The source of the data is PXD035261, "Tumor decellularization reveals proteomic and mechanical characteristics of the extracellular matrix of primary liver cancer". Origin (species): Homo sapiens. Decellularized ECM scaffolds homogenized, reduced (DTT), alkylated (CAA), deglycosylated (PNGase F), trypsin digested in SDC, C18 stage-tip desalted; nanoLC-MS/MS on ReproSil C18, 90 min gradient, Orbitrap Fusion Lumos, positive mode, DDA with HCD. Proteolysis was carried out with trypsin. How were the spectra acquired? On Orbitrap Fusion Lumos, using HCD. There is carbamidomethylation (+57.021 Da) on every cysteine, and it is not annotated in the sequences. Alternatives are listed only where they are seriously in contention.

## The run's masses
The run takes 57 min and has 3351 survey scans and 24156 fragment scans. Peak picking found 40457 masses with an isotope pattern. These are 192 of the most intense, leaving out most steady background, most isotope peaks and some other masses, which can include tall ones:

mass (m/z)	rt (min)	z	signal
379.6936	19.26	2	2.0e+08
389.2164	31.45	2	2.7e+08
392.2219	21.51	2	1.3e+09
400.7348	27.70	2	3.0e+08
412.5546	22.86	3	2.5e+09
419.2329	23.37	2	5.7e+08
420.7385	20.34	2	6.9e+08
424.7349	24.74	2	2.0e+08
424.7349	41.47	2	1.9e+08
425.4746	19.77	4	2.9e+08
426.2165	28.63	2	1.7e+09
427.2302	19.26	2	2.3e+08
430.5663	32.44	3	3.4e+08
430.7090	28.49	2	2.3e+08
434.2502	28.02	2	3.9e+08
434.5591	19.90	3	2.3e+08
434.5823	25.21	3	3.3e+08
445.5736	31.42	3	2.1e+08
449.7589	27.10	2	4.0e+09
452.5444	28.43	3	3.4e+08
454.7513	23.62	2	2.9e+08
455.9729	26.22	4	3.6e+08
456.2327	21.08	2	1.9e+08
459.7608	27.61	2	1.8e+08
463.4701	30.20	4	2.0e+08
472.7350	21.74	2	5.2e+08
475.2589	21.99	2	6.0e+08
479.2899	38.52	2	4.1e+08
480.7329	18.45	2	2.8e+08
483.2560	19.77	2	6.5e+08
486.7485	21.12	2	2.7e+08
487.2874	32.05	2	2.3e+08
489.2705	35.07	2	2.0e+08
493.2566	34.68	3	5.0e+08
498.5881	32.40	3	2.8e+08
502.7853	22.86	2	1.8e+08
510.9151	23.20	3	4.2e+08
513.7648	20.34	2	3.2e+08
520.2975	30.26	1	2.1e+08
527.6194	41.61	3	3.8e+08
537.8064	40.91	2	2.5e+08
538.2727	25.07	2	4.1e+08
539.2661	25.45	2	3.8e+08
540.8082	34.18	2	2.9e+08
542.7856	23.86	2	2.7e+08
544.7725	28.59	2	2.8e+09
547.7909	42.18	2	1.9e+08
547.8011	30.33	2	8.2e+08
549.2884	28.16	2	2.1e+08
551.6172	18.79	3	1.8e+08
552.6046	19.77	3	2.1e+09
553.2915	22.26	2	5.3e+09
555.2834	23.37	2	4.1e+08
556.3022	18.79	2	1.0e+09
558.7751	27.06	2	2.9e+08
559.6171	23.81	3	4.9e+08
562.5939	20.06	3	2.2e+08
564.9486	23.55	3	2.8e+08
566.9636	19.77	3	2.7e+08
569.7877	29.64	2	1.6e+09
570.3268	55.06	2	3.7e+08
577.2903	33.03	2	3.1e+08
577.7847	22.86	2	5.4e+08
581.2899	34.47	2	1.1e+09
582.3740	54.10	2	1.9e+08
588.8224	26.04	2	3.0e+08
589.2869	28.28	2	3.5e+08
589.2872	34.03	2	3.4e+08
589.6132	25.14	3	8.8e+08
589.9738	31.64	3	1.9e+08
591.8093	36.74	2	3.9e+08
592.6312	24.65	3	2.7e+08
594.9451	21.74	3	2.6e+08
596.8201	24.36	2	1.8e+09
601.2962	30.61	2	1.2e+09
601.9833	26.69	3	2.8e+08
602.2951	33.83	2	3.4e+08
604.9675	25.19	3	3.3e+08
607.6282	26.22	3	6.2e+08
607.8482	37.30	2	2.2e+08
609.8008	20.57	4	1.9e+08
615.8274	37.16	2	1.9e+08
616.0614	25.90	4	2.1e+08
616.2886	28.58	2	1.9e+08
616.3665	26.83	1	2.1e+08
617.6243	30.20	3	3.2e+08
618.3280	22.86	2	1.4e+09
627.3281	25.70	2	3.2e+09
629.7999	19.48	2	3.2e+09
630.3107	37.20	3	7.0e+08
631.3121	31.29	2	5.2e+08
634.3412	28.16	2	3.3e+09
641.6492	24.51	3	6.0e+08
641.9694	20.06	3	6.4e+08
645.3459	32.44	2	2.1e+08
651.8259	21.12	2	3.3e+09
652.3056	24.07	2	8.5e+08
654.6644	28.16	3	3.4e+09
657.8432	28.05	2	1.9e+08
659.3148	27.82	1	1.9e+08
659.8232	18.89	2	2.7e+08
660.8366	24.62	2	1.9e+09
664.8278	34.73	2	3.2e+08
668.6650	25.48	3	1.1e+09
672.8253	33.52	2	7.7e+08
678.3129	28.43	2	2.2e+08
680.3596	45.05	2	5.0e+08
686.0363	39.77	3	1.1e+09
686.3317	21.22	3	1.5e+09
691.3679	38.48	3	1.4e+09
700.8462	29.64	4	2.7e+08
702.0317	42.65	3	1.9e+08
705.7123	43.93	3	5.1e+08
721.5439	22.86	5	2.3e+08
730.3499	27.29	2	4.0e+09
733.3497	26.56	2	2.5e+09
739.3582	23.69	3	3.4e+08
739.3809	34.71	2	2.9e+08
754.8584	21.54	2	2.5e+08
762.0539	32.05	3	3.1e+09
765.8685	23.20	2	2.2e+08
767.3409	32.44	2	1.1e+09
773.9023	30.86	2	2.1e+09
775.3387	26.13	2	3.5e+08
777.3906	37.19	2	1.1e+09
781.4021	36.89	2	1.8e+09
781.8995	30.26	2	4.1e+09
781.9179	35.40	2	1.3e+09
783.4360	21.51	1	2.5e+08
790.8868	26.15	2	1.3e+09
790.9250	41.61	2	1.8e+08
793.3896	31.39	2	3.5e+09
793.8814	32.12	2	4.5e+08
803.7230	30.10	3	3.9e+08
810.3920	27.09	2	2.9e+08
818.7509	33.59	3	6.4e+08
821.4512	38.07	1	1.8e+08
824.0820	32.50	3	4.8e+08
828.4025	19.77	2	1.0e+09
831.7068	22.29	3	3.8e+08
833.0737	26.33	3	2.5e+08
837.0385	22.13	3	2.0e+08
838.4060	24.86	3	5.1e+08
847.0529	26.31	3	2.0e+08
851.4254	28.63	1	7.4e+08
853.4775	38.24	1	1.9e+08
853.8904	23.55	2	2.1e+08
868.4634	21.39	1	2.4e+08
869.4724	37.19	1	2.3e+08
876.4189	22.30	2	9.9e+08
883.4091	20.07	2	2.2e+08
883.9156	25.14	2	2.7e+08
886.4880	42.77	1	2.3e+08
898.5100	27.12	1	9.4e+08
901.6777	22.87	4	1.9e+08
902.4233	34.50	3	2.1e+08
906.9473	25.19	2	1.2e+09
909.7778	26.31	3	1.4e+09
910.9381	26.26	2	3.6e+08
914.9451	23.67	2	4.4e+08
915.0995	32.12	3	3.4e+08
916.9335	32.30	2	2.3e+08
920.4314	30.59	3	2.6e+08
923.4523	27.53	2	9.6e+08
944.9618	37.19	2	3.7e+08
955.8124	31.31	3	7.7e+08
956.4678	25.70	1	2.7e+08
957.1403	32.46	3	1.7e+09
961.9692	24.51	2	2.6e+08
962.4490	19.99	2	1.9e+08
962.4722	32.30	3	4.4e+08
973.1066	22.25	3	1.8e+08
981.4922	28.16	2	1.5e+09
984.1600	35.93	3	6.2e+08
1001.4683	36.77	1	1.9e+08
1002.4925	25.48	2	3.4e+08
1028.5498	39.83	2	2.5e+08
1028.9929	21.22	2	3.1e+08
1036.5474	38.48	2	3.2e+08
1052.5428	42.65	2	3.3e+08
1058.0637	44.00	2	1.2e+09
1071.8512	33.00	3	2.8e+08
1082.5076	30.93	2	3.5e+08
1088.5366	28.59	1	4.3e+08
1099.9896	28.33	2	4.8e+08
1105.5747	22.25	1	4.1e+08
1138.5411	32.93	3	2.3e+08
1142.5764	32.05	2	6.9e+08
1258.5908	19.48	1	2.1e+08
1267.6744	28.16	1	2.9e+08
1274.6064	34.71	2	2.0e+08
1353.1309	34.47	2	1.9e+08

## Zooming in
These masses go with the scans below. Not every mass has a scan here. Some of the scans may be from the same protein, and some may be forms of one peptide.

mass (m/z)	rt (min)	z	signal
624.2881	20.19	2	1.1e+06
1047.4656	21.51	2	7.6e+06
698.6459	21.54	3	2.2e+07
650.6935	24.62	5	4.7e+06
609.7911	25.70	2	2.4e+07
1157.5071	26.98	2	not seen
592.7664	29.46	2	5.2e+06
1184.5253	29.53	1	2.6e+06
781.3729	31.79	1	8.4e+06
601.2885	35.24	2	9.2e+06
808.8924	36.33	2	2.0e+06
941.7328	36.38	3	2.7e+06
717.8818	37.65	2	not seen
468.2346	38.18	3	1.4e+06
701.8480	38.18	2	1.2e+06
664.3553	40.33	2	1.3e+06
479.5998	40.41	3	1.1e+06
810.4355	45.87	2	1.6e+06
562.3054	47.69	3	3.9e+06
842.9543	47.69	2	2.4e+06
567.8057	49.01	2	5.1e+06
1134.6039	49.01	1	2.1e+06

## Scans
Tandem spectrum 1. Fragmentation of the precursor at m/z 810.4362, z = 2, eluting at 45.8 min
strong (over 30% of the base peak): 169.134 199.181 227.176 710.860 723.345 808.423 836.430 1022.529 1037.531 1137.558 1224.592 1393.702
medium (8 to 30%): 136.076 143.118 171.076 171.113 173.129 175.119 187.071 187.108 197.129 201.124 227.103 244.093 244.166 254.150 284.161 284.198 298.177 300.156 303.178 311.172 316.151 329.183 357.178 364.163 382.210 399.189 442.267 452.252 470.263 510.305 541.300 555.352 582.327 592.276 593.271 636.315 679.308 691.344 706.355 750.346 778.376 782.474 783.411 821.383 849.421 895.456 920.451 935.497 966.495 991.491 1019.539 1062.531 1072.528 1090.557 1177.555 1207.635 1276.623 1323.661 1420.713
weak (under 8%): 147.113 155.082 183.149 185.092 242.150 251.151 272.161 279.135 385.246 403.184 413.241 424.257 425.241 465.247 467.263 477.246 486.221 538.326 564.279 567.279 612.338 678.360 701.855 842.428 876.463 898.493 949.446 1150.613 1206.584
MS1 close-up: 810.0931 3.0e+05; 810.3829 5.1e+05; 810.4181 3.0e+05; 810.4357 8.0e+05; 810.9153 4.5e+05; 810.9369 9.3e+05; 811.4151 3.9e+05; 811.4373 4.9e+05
Candidate sequences: {"ILGEGIAASPEHIDVV": "99%"}
From: Peroxisomal bifunctional enzyme (EHHADH, Q08426)
Annotation: a2 (199.18), y10 (1037.53), y7 (808.42), b2 (227.18), y14 (1393.70), a5 (442.27), y12 (1207.64), y8 (895.46), b3 (284.20), LGEG internal (357.18), GEG internal (244.09), y9 (966.50), y5 (582.33), PEHID internal (592.28), b5 (470.26), PEHIDV internal (691.34), LGE internal (300.16), PEH internal (364.16), b5-H2O (452.25), PEHI internal (477.25), b4 (413.24), GIA internal (242.15), HIDV internal (465.25), a4 (385.25), y11 (1150.61)

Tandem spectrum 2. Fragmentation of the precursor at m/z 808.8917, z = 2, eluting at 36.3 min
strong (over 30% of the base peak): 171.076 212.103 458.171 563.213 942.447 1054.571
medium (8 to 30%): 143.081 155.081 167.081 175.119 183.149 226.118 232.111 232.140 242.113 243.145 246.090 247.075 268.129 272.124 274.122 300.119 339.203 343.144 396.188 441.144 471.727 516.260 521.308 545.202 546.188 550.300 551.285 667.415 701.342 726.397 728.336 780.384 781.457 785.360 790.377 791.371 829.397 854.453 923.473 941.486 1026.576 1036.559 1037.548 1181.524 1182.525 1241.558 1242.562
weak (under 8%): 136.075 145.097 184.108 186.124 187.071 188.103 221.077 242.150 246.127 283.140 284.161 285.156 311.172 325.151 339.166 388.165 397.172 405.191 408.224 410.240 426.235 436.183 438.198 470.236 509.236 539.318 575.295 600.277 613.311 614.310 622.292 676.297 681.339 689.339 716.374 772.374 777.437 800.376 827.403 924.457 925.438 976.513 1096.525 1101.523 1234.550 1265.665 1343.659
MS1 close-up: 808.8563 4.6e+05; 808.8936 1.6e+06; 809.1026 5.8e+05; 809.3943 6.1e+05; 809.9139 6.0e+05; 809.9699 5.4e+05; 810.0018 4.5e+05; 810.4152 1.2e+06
Candidate sequences: {"LCNKPIQSLPNMDS": "99%"}
From: Peroxisomal bifunctional enzyme (EHHADH, Q08426)
Annotation: y5 (563.21), b9 (1054.57), PNMD internal (458.17), PNM internal (343.14), b9-NH3 (1037.55), b2 (274.12), b8 (941.49), PIQ internal (339.20), b7 (854.45), b9-H2O (1036.56), y5-NH3 (546.19), b6 (726.40), y5-H2O (545.20), a9 (1026.58), b4 (516.26), b8-H2O (923.47), a2 (246.13), b11 (1265.67), PIQSL internal (539.32), y6 (676.30), PIQS internal (426.24), b3 (388.17), y12 (1343.66), b8-NH3 (924.46), y10 (1101.52), y2 (221.08), b5 (613.31), precursor-NH3++ (800.38)

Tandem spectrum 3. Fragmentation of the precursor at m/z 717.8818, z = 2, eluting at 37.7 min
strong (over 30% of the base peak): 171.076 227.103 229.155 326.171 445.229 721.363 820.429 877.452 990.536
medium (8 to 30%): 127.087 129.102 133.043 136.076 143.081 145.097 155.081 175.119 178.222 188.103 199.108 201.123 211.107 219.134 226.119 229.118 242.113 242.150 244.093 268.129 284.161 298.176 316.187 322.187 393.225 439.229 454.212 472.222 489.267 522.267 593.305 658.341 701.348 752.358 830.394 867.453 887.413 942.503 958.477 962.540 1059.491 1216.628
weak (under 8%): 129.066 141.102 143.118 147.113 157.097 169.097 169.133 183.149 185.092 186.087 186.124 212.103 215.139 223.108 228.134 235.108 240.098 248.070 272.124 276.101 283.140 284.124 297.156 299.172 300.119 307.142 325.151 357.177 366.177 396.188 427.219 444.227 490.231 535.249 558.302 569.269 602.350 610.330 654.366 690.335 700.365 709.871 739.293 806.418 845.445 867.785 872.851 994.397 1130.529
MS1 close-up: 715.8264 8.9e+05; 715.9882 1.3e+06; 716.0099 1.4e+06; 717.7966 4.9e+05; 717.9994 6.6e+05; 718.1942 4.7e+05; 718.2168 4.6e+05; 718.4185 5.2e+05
Candidate sequences: {"IAHAEAQVGLPEVT": "99%"}
From: Peroxisomal bifunctional enzyme (EHHADH, Q08426)
Annotation: b10 (990.54), b9 (877.45), PEV internal (326.17), y4 (445.23), b7 (721.36), b8 (820.43), a10 (962.54), y2-H2O (201.12), b6 (593.31), b5 (522.27), y2 (219.13), b12 (1216.63), b4 (393.23), b3 (322.19), b9++ (439.23), y4-H2O (427.22), AQV internal (299.17), AEA internal (272.12)

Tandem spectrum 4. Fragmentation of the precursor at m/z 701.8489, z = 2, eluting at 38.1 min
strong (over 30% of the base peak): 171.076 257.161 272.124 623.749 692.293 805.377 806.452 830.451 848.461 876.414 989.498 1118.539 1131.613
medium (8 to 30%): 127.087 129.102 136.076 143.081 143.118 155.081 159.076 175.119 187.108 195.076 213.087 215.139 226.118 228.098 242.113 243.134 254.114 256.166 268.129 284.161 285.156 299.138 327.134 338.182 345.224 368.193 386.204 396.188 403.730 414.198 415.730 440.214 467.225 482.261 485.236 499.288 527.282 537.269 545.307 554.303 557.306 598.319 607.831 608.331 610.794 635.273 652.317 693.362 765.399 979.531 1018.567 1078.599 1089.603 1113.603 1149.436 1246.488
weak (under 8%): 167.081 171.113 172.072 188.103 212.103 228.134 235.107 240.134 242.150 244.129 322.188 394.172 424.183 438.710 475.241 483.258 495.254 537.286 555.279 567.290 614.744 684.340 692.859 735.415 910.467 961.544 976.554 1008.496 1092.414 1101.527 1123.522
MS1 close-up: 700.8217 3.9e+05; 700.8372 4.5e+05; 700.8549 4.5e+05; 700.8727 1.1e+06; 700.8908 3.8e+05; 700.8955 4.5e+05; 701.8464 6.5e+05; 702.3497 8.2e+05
Candidate sequences: {"GGGLELALGCHYR": "99%"}
From: Peroxisomal bifunctional enzyme (EHHADH, Q08426)
Annotation: y7 (876.41), y5 (692.29), y8 (989.50), y6 (805.38), y9 (1118.54), a4 (257.16), y1 (175.12), b6 (527.28), b4 (285.16), b5 (414.20), a5 (386.20), b5-H2O (396.19), imm(Y) (136.08), y4 (635.27), b7 (598.32), a6 (499.29), y2 (338.18), y3 (475.24), GGL internal (228.13), y7++ (438.71), b3 (172.07), ALG internal (242.15), y8++ (495.25)

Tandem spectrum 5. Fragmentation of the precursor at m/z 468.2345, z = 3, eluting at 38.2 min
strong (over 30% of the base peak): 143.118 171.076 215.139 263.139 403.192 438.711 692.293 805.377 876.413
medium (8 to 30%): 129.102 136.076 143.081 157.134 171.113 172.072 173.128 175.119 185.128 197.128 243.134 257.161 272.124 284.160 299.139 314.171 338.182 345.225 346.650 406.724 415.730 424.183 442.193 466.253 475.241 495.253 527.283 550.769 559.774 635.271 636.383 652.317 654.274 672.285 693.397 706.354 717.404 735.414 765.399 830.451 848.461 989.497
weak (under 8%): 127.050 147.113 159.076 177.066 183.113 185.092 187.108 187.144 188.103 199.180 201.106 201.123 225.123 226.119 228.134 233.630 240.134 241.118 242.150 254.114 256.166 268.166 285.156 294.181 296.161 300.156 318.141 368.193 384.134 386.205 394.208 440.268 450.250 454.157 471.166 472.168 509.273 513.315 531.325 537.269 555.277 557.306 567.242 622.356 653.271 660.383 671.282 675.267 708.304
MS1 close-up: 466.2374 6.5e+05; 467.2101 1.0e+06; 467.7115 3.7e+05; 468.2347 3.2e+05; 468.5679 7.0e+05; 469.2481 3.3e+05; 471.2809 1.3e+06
The same neutral mass as scan 4, in a different charge state and at about the same time. Recurring here: scan 4's y3, y4, y5, y6, y7, y7++, y8 and y8++.
Candidate sequences: {"GGGLELALGCHYR": "99%"}
From: Peroxisomal bifunctional enzyme (EHHADH, Q08426)
Annotation: y5 (692.29), y6 (805.38), y7 (876.41), y7++ (438.71), y6++ (403.19), y9-H2O++ (550.77), a4 (257.16), y8++ (495.25), y5++ (346.65), imm(Y) (136.08), y1 (175.12), y4 (635.27), y9++ (559.77), y3 (475.24), y2 (338.18), ELA internal (314.17), b3 (172.07), b6 (527.28), y8 (989.50), b8-H2O (693.40), ELA-H2O internal (296.16), GLE internal (300.16), y4++ (318.14), b4 (285.16), y5-NH3 (675.27), b6-H2O (509.27), ALG internal (242.15), GGL internal (228.13)

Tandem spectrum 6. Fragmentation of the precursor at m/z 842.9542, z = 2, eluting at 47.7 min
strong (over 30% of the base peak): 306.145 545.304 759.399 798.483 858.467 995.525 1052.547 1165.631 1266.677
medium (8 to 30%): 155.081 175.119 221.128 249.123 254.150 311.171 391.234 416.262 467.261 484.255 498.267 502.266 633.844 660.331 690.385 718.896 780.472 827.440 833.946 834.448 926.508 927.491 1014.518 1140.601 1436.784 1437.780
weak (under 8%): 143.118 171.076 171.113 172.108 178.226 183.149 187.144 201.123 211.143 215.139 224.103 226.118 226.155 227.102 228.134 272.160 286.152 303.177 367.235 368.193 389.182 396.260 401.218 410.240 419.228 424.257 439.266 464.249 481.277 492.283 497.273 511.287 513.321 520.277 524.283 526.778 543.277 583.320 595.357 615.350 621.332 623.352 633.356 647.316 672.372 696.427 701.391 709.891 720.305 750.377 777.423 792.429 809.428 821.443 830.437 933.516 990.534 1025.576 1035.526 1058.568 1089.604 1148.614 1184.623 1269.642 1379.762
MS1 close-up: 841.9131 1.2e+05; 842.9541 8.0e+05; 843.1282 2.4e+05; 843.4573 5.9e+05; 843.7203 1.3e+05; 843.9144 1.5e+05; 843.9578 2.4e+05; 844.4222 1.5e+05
Candidate sequences: {"TFGLTLGHVVDEIQR": "99%"}
From: Peroxisomal bifunctional enzyme (EHHADH, Q08426)
Annotation: y9 (1052.55), y11 (1266.68), y8 (995.53), y10 (1165.63), b3 (306.15), y7 (858.47), y6 (759.40), y4 (545.30), y13++ (718.90), a2 (221.13), y5 (660.33), y13 iso1 (1437.78), y13 (1436.78), precursor-NH3++ (834.45), b2 (249.12), y1 (175.12), y11++ (633.84), y8++ (498.27), GLT-H2O internal (254.15), b5-H2O (502.27), b9 (926.51), b8 (827.44), y3 (416.26), a4 (391.23), b7 (690.39), b11 (1140.60), precursor-H2O++ (833.95), y10++ (583.32), y9++ (526.78), b6-H2O (615.35), y14++ (792.43), b5 (520.28), b4-H2O (401.22), GLT internal (272.16), LT internal (215.14), b4 (419.23), y2 (303.18), y12 (1379.76), b10 (1025.58), b12 (1269.64), y9-NH3 (1035.53), LT-CO internal (187.14), GL-CO internal (143.12), y10-NH3 (1148.61), b7-H2O (672.37), y13-H2O++ (709.89), b8-H2O (809.43), y2-NH3 (286.15), a5 (492.28), GL internal (171.11), b6 (633.36)

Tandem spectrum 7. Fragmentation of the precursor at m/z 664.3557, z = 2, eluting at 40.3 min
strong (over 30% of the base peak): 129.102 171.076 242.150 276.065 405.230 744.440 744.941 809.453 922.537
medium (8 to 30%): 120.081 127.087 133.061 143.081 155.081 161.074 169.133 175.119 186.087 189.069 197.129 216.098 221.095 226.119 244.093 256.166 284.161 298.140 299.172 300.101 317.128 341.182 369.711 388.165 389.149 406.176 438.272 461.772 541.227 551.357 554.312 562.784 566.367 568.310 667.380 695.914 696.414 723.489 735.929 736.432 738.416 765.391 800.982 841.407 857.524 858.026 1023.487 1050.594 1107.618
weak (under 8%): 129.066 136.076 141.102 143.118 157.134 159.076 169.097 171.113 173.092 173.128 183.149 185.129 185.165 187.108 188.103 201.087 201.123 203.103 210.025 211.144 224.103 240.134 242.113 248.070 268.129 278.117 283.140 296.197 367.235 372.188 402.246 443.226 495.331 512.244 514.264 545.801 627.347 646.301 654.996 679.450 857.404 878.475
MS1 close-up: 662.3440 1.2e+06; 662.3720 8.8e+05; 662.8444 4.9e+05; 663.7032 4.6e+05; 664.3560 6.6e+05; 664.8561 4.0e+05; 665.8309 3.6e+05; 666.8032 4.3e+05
Candidate sequences: {"NEKPVVAAIQGMA": "99%"}
From: Peroxisomal bifunctional enzyme (EHHADH, Q08426)
Annotation: b8 (809.45), b8++ (405.23), b9 (922.54), VAA internal (242.15), b7 (738.42), b11++ (554.31), y4-NH3 (389.15), b11 (1107.62), y2 (221.10), y4-H2O (388.17), PVVAA internal (438.27), y4 (406.18), b7++ (369.71), IQG internal (299.17), b6 (667.38), b10 (1050.59), b2 (244.09), QGM internal (317.13), PVVAAI internal (551.36), b9++ (461.77), AAI internal (256.17), b5 (568.31), a2 (216.10), PVVA internal (367.24), y3 (278.12), PVV internal (296.20), b3 (372.19), b11-NH3++ (545.80)

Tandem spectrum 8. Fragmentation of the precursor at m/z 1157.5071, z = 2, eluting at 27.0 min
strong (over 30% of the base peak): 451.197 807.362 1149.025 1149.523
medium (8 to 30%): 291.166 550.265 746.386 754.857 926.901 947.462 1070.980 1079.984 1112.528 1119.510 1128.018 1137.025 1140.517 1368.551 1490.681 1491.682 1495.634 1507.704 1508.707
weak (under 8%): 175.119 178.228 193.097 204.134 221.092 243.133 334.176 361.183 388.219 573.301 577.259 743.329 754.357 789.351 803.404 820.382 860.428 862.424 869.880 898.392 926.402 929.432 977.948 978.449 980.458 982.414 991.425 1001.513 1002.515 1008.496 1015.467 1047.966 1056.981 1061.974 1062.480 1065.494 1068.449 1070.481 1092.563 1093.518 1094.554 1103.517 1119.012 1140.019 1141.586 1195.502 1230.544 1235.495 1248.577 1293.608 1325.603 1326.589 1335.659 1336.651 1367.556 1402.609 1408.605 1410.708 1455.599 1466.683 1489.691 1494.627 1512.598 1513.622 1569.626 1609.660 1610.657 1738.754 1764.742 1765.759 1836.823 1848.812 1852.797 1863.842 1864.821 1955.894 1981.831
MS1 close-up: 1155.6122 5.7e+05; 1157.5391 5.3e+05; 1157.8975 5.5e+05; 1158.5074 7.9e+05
Candidate sequences: {"GYLEGGKDSCQGDSGGPVVCSGK": "99%"}
From: Serine protease 1 (PRSS1, P00760, Bos taurus), a common contaminant
Annotation: y4 (451.20), y5 (550.27), y3 (291.17), y10 (947.46), y12 (1119.51), y7 (746.39), y15 iso1 (1495.63), y9 (860.43), b8 (820.38), b3 (334.18), y2 (204.13), b2 (221.09), y11 (1062.48), y8 (803.40), y15 (1494.63), b13 (1367.56), a2 (193.10), y19++ (926.40), y13-NH3 (1230.54), y16 (1609.66), y20-NH3++ (982.41), b11 (1195.50), b6 (577.26), b18 (1764.74), b12-NH3 (1235.50)

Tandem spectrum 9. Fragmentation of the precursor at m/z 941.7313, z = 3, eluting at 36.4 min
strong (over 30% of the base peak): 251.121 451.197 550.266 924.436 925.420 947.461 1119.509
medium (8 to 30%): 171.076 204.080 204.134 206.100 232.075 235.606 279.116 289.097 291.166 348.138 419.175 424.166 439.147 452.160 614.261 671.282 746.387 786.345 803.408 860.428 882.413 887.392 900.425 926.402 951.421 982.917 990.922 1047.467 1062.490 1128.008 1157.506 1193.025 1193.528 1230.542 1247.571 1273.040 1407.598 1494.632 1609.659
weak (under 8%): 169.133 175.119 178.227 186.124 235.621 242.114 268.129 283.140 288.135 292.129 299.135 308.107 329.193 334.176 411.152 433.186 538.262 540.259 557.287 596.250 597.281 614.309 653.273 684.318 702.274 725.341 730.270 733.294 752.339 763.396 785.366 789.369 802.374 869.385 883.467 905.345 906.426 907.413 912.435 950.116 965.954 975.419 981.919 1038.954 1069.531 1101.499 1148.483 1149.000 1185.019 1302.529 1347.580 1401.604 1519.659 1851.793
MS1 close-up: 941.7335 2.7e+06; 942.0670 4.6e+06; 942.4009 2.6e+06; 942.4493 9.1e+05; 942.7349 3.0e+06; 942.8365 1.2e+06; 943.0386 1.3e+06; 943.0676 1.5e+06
Relative to scan 8, the neutral mass is about 509.17 Da heavier. Shared peaks include scan 8's y8, y9, y10, y11, y12, y15, y16 and y19++. Shifted by that mass: scan 8's b2 to 730.27 (b6 here).
Candidate sequences: {"MFCAGYLEGGKDSCQGDSGGPVVCSGK": "99%"}
From: Serine protease 1 (PRSS1, P00760, Bos taurus), a common contaminant
Annotation: y4 (451.20), a2 (251.12), y5 (550.27), y10 (947.46), y12 (1119.51), b3 (439.15), y3 (291.17), y9 (860.43), y23++ (1157.51), b2 (279.12), y21++ (1047.47), y19++ (926.40), y7 (746.39), CQ internal (289.10), y24++ iso1 (1193.53), y8 (803.41), y20++ (990.92), y2 (204.13), y15 (1494.63), CA internal (232.08), y24++ (1193.03), y16 (1609.66), y11 (1062.49), y25++ (1273.04), CA-CO internal (204.08), y13 (1247.57), y14 (1407.60), y13-NH3 (1230.54), CAGY internal (452.16), b6 (730.27), y20-H2O++ (981.92), FC internal (308.11), y19 (1851.79), a3 (411.15), AGY internal (292.13), y2-H2O (186.12), a6 (702.27), y4-H2O (433.19), SGGP internal (299.14), y23-NH3++ (1149.00), GYL internal (334.18), y12-H2O (1101.50), y21-NH3++ (1038.95), y17++ (869.39)

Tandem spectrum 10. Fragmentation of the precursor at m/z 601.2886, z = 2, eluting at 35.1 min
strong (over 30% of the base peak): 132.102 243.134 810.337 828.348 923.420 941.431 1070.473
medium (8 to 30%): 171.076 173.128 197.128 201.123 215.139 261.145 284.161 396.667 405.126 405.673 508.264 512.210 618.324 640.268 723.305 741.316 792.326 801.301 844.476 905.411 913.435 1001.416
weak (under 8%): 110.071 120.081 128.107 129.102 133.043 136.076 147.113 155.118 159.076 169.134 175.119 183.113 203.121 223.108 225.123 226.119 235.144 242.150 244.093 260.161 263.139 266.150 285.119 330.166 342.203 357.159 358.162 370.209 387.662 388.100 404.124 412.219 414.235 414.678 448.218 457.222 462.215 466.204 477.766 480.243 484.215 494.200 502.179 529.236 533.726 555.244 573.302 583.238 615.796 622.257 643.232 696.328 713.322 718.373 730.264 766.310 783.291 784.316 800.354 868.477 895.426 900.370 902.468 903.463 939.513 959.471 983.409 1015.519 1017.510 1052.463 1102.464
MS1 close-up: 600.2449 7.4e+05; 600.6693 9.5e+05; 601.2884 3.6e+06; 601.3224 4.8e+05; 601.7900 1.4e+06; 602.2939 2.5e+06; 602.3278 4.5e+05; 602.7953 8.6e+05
Candidate sequences: {"DGTTHQTSLEL": "99%"}
From: Argininosuccinate synthase (ASS1, P00966)
Annotation: y2-H2O (243.13), b8-H2O (810.34), b9-H2O (923.42), b8 (828.35), y1 (132.10), b9 (941.43), b10 (1070.47), b6 (640.27), SL-CO internal (173.13), b7 (741.32), SL internal (201.12), b8-H2O++ (405.67), b5 (512.21), a9 (913.44), y2 (261.15), b7-H2O (723.31), a5 (484.22), imm(H) (110.07), SL-H2O internal (183.11), b10-H2O (1052.46), GT internal (159.08), b9-H2O++ (462.22), b5-H2O (494.20), SLE internal (330.17), b8++ (414.68), a7 (713.32), b6-H2O (622.26), a8 (800.35)

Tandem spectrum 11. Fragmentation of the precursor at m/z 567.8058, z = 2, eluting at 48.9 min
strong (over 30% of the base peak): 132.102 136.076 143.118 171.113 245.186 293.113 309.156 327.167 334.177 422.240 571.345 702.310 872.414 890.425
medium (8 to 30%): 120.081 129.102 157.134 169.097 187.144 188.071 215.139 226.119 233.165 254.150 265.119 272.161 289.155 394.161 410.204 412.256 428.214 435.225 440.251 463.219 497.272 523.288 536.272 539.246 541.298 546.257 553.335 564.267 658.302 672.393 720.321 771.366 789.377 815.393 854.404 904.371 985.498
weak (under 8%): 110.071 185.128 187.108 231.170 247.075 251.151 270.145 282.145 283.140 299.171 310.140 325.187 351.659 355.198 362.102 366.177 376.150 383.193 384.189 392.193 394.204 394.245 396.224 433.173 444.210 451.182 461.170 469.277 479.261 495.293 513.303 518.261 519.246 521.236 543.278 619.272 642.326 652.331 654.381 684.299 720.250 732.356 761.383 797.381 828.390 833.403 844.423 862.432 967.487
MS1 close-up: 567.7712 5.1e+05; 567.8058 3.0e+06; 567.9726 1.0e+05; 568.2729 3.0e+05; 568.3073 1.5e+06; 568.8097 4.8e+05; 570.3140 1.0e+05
Candidate sequences: {"GIYETPAGTIL": "99%"}
From: Argininosuccinate synthase (ASS1, P00966)
Annotation: y1 (132.10), imm(Y) (136.08), a2 (143.12), y6 (571.35), b9-H2O (872.41), TPAG internal (327.17), YE internal (293.11), y2 (245.19), b2 (171.11), b9 (890.43), b3 (334.18), b5 (564.27), YET internal (394.16), y7 (672.39), PAGTI internal (440.25), b8 (789.38), PAG internal (226.12), b4 (463.22), a5 (536.27), GTI-H2O internal (254.15), b8-H2O (771.37), y6-H2O (553.34), TI-CO internal (187.14), b5-H2O (546.26), YE-CO internal (265.12), GTI internal (272.16), a4 (435.23), b10-H2O (985.50), PA internal (169.10), TI internal (215.14), YET-H2O internal (376.15), b7 (732.36), y7-H2O (654.38), TPA internal (270.15), a9 (862.43), a8 (761.38)

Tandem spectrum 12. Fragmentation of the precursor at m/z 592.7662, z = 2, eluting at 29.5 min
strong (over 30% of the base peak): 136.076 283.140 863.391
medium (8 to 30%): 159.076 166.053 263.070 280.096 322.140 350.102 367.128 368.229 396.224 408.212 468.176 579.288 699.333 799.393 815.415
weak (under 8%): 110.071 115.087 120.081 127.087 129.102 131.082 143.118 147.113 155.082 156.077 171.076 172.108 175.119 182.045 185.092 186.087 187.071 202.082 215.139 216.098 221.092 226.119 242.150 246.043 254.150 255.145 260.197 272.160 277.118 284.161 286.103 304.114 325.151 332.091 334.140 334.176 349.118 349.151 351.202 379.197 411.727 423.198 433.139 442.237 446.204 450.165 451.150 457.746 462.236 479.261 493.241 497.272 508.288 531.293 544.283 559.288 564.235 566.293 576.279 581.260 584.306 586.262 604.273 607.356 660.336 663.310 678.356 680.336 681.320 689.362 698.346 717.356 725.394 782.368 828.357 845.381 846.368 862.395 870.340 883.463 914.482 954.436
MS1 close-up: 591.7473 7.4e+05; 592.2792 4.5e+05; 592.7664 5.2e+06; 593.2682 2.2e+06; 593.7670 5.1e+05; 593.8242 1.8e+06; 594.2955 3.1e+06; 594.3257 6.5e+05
Candidate sequences: {"SAYPGQITSNM(+15.99)": "99%"}
From: Serine protease 1 (PRSS1, P00760, Bos taurus), a common contaminant
Annotation: imm(Y) (136.08), PGQ internal (283.14), y8 (863.39), y1 (166.05), y2 (280.10), y4 (468.18), PGQI internal (396.22), y3 (367.13), y8-CH4SO (799.39), y3-NH3 (350.10), b2 (159.08), y2-NH3 (263.07), b3 (322.14), y4-NH3 (451.15), PGQIT internal (497.27), y8-NH3 (846.37), a2 (131.08), y5 (581.26), b6 (604.27), YPGQ internal (446.20), y8-H2O (845.38), b7 (717.36), PGQITS internal (584.31), PG internal (155.08), y4-H2O (450.17), y3-H2O (349.12), IT internal (215.14), QI internal (242.15), SN internal (202.08), a7 (689.36), PG-CO internal (127.09), a6 (576.28), y5-NH3 (564.24), GQ internal (186.09), y2-CH4SO (216.10), b6-H2O (586.26)

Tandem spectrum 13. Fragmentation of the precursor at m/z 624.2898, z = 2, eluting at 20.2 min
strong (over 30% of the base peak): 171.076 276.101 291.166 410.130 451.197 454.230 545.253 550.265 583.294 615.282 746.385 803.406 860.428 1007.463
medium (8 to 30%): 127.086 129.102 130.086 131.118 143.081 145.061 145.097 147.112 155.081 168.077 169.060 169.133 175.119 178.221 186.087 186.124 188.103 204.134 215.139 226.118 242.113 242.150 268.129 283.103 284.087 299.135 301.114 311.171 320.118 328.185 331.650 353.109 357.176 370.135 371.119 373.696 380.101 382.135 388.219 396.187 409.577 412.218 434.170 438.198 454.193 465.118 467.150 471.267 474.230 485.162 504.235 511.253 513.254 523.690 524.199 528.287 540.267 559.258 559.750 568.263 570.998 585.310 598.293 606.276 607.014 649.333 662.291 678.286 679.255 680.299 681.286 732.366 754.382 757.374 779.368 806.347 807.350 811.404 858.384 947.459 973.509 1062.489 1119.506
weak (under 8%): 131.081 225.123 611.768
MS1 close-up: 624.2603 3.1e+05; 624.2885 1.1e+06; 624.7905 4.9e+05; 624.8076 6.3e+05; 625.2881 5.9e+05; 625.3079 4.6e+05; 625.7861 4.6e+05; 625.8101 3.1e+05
Against scan 8, the neutral mass is about 1066.43 Da lighter. The peaks in common include that scan's y4, y5, y7, y8, y9, y10, y11 and y12. Moved by the same mass: scan 8's b13 to 301.11 (b3 here).
Candidate sequences: {"QGDSGGPVVCSGK": "99%"}
From: Serine protease 1 (PRSS1, P00760, Bos taurus), a common contaminant
Annotation: precursor-H2O++ (615.28), y4 (451.20), y7 (746.39), y5 (550.27), y9 (860.43), y8 (803.41), y3 (291.17), y1-H2O (129.10), y7++ (373.70), y10 (947.46), b6-NH3 (485.16), y11 (1062.49), y1 (147.11), b3-NH3 (284.09), b8-H2O (680.30), b8-NH3 (681.29), SGGP internal (299.14), y12 (1119.51), b3-H2O (283.10), b2-NH3 (169.06), b9-H2O (779.37), y2 (204.13), b2 (186.09), y10++ (474.23), b2-H2O (168.08), y1-NH3 (130.09), y2-H2O (186.12), GGPV internal (311.17), b4-NH3 (371.12), y6 (649.33), b4-H2O (370.14), b3 (301.11), y4-NH3 (434.17)

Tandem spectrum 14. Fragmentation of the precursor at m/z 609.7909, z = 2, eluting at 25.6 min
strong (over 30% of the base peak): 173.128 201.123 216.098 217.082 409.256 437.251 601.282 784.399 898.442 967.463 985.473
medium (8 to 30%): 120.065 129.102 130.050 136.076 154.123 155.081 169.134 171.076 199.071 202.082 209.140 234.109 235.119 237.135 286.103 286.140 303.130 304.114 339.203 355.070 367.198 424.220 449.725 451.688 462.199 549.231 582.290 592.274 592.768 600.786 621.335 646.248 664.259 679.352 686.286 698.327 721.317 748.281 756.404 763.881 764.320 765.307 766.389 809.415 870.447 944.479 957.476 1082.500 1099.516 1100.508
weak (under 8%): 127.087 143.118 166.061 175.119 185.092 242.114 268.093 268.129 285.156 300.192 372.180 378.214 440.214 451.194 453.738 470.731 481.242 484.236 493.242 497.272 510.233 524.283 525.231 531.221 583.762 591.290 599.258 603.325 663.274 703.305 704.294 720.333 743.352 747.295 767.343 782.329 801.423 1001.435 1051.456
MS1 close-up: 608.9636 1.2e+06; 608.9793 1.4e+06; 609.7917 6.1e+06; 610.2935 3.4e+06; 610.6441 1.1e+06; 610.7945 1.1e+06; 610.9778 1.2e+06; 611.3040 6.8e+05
Candidate sequences: {"SIVHPSYNSNT": "99%"}
From: Serine protease 1 (PRSS1, P00760, Bos taurus), a common contaminant
Annotation: b4 (437.25), a2 (173.13), b8 (898.44), y2-NH3 (217.08), b2 (201.12), b9 (985.47), b9-H2O (967.46), a4 (409.26), y2-H2O (216.10), b7 (784.40), precursor-NH3++ (601.28), y3-NH3 (304.11), y1 (120.07), b7-H2O (766.39), NS internal (202.08), y3-H2O (303.13), VH internal (237.14), PSYN internal (462.20), y7-NH3 (765.31), HP internal (235.12), b10 (1099.52), y2 (234.11), b6 (621.34), precursor-H2O++ (600.79), imm(Y) (136.08), a7 (756.40), PSYNS internal (549.23), VH-CO internal (209.14), b8++ (449.73), y7-H2O (764.32), a9 (957.48), a8 (870.45), y8-NH3++ (451.69), b10-NH3 (1082.50), y8-H2O++ (451.19), PSYNSN internal (663.27), b9++ (493.24), y7 (782.33), PS internal (185.09), b3 (300.19), b9-H2O++ (484.24), b6-H2O (603.33), y9-NH3 (1001.44)

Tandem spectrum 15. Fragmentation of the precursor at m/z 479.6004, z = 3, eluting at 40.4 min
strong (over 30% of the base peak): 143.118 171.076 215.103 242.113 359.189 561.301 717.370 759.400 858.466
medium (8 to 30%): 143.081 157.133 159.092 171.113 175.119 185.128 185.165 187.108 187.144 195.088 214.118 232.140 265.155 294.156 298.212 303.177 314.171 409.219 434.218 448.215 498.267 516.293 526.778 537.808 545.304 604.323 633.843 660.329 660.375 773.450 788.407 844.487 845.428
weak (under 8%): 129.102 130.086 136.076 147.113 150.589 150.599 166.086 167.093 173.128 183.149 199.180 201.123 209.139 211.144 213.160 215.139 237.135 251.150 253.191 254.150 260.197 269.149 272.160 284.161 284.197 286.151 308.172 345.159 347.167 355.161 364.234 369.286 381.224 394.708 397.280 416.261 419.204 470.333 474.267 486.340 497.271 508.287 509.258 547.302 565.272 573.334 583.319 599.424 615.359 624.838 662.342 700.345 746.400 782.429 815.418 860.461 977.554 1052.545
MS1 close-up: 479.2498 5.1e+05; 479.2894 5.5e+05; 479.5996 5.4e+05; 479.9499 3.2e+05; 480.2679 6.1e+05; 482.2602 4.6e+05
Compared with scan 6, the neutral mass is about 248.11 Da lighter. Recurring here: that scan's y5, y6, y7, y8++, y9, y9++, y10++ and y11++. Shifted by that mass: that scan's b4 to 171.11 (b2 here), b5 to 272.16 (b3 here).
Candidate sequences: {"GLTLGHVVDEIQR": "99%"}
From: Peroxisomal bifunctional enzyme (EHHADH, Q08426)
Annotation: y6 (759.40), a2 (143.12), y7 (858.47), y5 (660.33), y11++ (633.84), y4 (545.30), y9++ (526.78), y1 (175.12), y8++ (498.27), b2 (171.11), y2 (303.18), TLGH internal (409.22), GHV internal (294.16), VVD internal (314.17), y9 (1052.55), y3 (416.26), y10++ (583.32), LGH internal (308.17), y2-NH3 (286.15), b3-H2O (254.15), b3 (272.16), y11-H2O++ (624.84)

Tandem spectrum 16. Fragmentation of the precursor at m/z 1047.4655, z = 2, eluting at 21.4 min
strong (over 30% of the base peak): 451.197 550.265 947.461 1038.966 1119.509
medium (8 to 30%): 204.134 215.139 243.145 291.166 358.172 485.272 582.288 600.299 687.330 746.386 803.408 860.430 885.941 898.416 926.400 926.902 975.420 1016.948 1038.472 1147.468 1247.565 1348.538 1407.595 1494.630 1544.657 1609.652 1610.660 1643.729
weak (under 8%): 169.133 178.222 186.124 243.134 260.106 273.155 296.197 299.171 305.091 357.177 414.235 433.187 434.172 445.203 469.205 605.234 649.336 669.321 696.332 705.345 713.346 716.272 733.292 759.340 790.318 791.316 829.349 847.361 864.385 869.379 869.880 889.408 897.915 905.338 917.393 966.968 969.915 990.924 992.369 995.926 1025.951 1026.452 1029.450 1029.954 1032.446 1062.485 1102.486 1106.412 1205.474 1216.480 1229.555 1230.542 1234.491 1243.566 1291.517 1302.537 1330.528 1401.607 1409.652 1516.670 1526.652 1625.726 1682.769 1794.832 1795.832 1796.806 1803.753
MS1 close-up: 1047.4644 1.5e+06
Relative to scan 8, the neutral mass is about 220.08 Da lighter. Recurring here: scan 8's y8, y9, y10, y11, y12, y15, y16 and y19++. Shifted by that mass: that scan's b6 to 357.18 (b4 here), b8 to 600.30 (b6 here), b11 to 975.42 (b9 here), b13 to 1147.47 (b11 here), b18 to 1544.66 (b16 here).
Candidate sequences: {"LEGGKDSCQGDSGGPVVCSGK": "99%"}
From: Serine protease 1 (PRSS1, P00760, Bos taurus), a common contaminant
Annotation: y4 (451.20), y5 (550.27), y10 (947.46), y12 (1119.51), y19++ iso1 (926.90), y3 (291.17), y7 (746.39), y19++ (926.40), b11 (1147.47), b6 (600.30), y16 iso1 (1610.66), y15 (1494.63), y16 (1609.65), b17 (1643.73), b16 (1544.66), y2 (204.13), y9 (860.43), y8 (803.41), b14 (1348.54), b6-H2O (582.29), b9 (975.42), y13 (1247.57), y14 (1407.60), b7 (687.33), GGK internal (243.15), GGKD internal (358.17), b5 (485.27), a2 (215.14), y13-NH3 (1230.54), y2-H2O (186.12), y11 (1062.49), b7-H2O (669.32), b2 (243.13), y17++ iso1 (869.88), a16 (1516.67), b8 (847.36), y20++ (990.92), y4-H2O (433.19), y19-H2O++ (917.39), y4-NH3 (434.17), b12 (1234.49), y17++ (869.38), b10 (1032.45), b14-H2O (1330.53), CSG internal (305.09), y6 (649.34), b17-H2O (1625.73), y13-H2O (1229.56), VC internal (260.11), y12-NH3 (1102.49), b13 (1291.52), b12-H2O (1216.48), b16-H2O (1526.65), b4 (357.18), y3-H2O (273.16), b18 (1803.75), b8-H2O (829.35), PVV internal (296.20)

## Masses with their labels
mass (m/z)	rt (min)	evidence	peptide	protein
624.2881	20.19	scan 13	QGDSGGPVVCSGK	PRSS1 of Bos taurus, a contaminant
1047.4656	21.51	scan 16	LEGGKDSCQGDSGGPVVCSGK	PRSS1 of Bos taurus, a contaminant
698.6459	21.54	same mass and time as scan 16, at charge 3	LEGGKDSCQGDSGGPVVCSGK	PRSS1 of Bos taurus, a contaminant
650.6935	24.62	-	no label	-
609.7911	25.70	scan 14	SIVHPSYNSNT	PRSS1 of Bos taurus, a contaminant
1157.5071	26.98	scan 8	GYLEGGKDSCQGDSGGPVVCSGK	PRSS1 of Bos taurus, a contaminant
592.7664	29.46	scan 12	SAYPGQITSNM(+15.99)	PRSS1 of Bos taurus, a contaminant
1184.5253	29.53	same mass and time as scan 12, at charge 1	SAYPGQITSNM(+15.99)	PRSS1 of Bos taurus, a contaminant
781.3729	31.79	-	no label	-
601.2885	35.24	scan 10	DGTTHQTSLEL	ASS1
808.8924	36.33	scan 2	LCNKPIQSLPNMDS	EHHADH
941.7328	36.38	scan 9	MFCAGYLEGGKDSCQGDSGGPVVCSGK	PRSS1 of Bos taurus, a contaminant
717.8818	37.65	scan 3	IAHAEAQVGLPEVT	EHHADH
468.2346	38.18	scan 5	GGGLELALGCHYR	EHHADH
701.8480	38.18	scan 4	GGGLELALGCHYR	EHHADH
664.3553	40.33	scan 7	NEKPVVAAIQGMA	EHHADH
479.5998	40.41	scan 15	GLTLGHVVDEIQR	EHHADH
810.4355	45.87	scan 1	ILGEGIAASPEHIDVV	EHHADH
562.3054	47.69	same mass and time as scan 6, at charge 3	TFGLTLGHVVDEIQR	EHHADH
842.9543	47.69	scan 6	TFGLTLGHVVDEIQR	EHHADH
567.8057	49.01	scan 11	GIYETPAGTIL	ASS1
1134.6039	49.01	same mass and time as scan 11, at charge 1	GIYETPAGTIL	ASS1

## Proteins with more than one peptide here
- Scans 1, 2, 3, 4, 5, 6, 7 and 15: 7 peptides of Peroxisomal bifunctional enzyme (EHHADH, Q08426). These scans cover residues 71-98, 100-126, 198-211 and 634-649 of its 723 residues.
- Scans 8, 9, 12, 13, 14 and 16: 6 peptides of Serine protease 1 (PRSS1, P00760, Bos taurus), a common contaminant. These scans cover residues 93-103 and 173-209 of its 246 residues.
- Scans 10 and 11: 2 peptides of Argininosuccinate synthase (ASS1, P00966). These scans cover residues 240-250 and 280-290 of its 412 residues.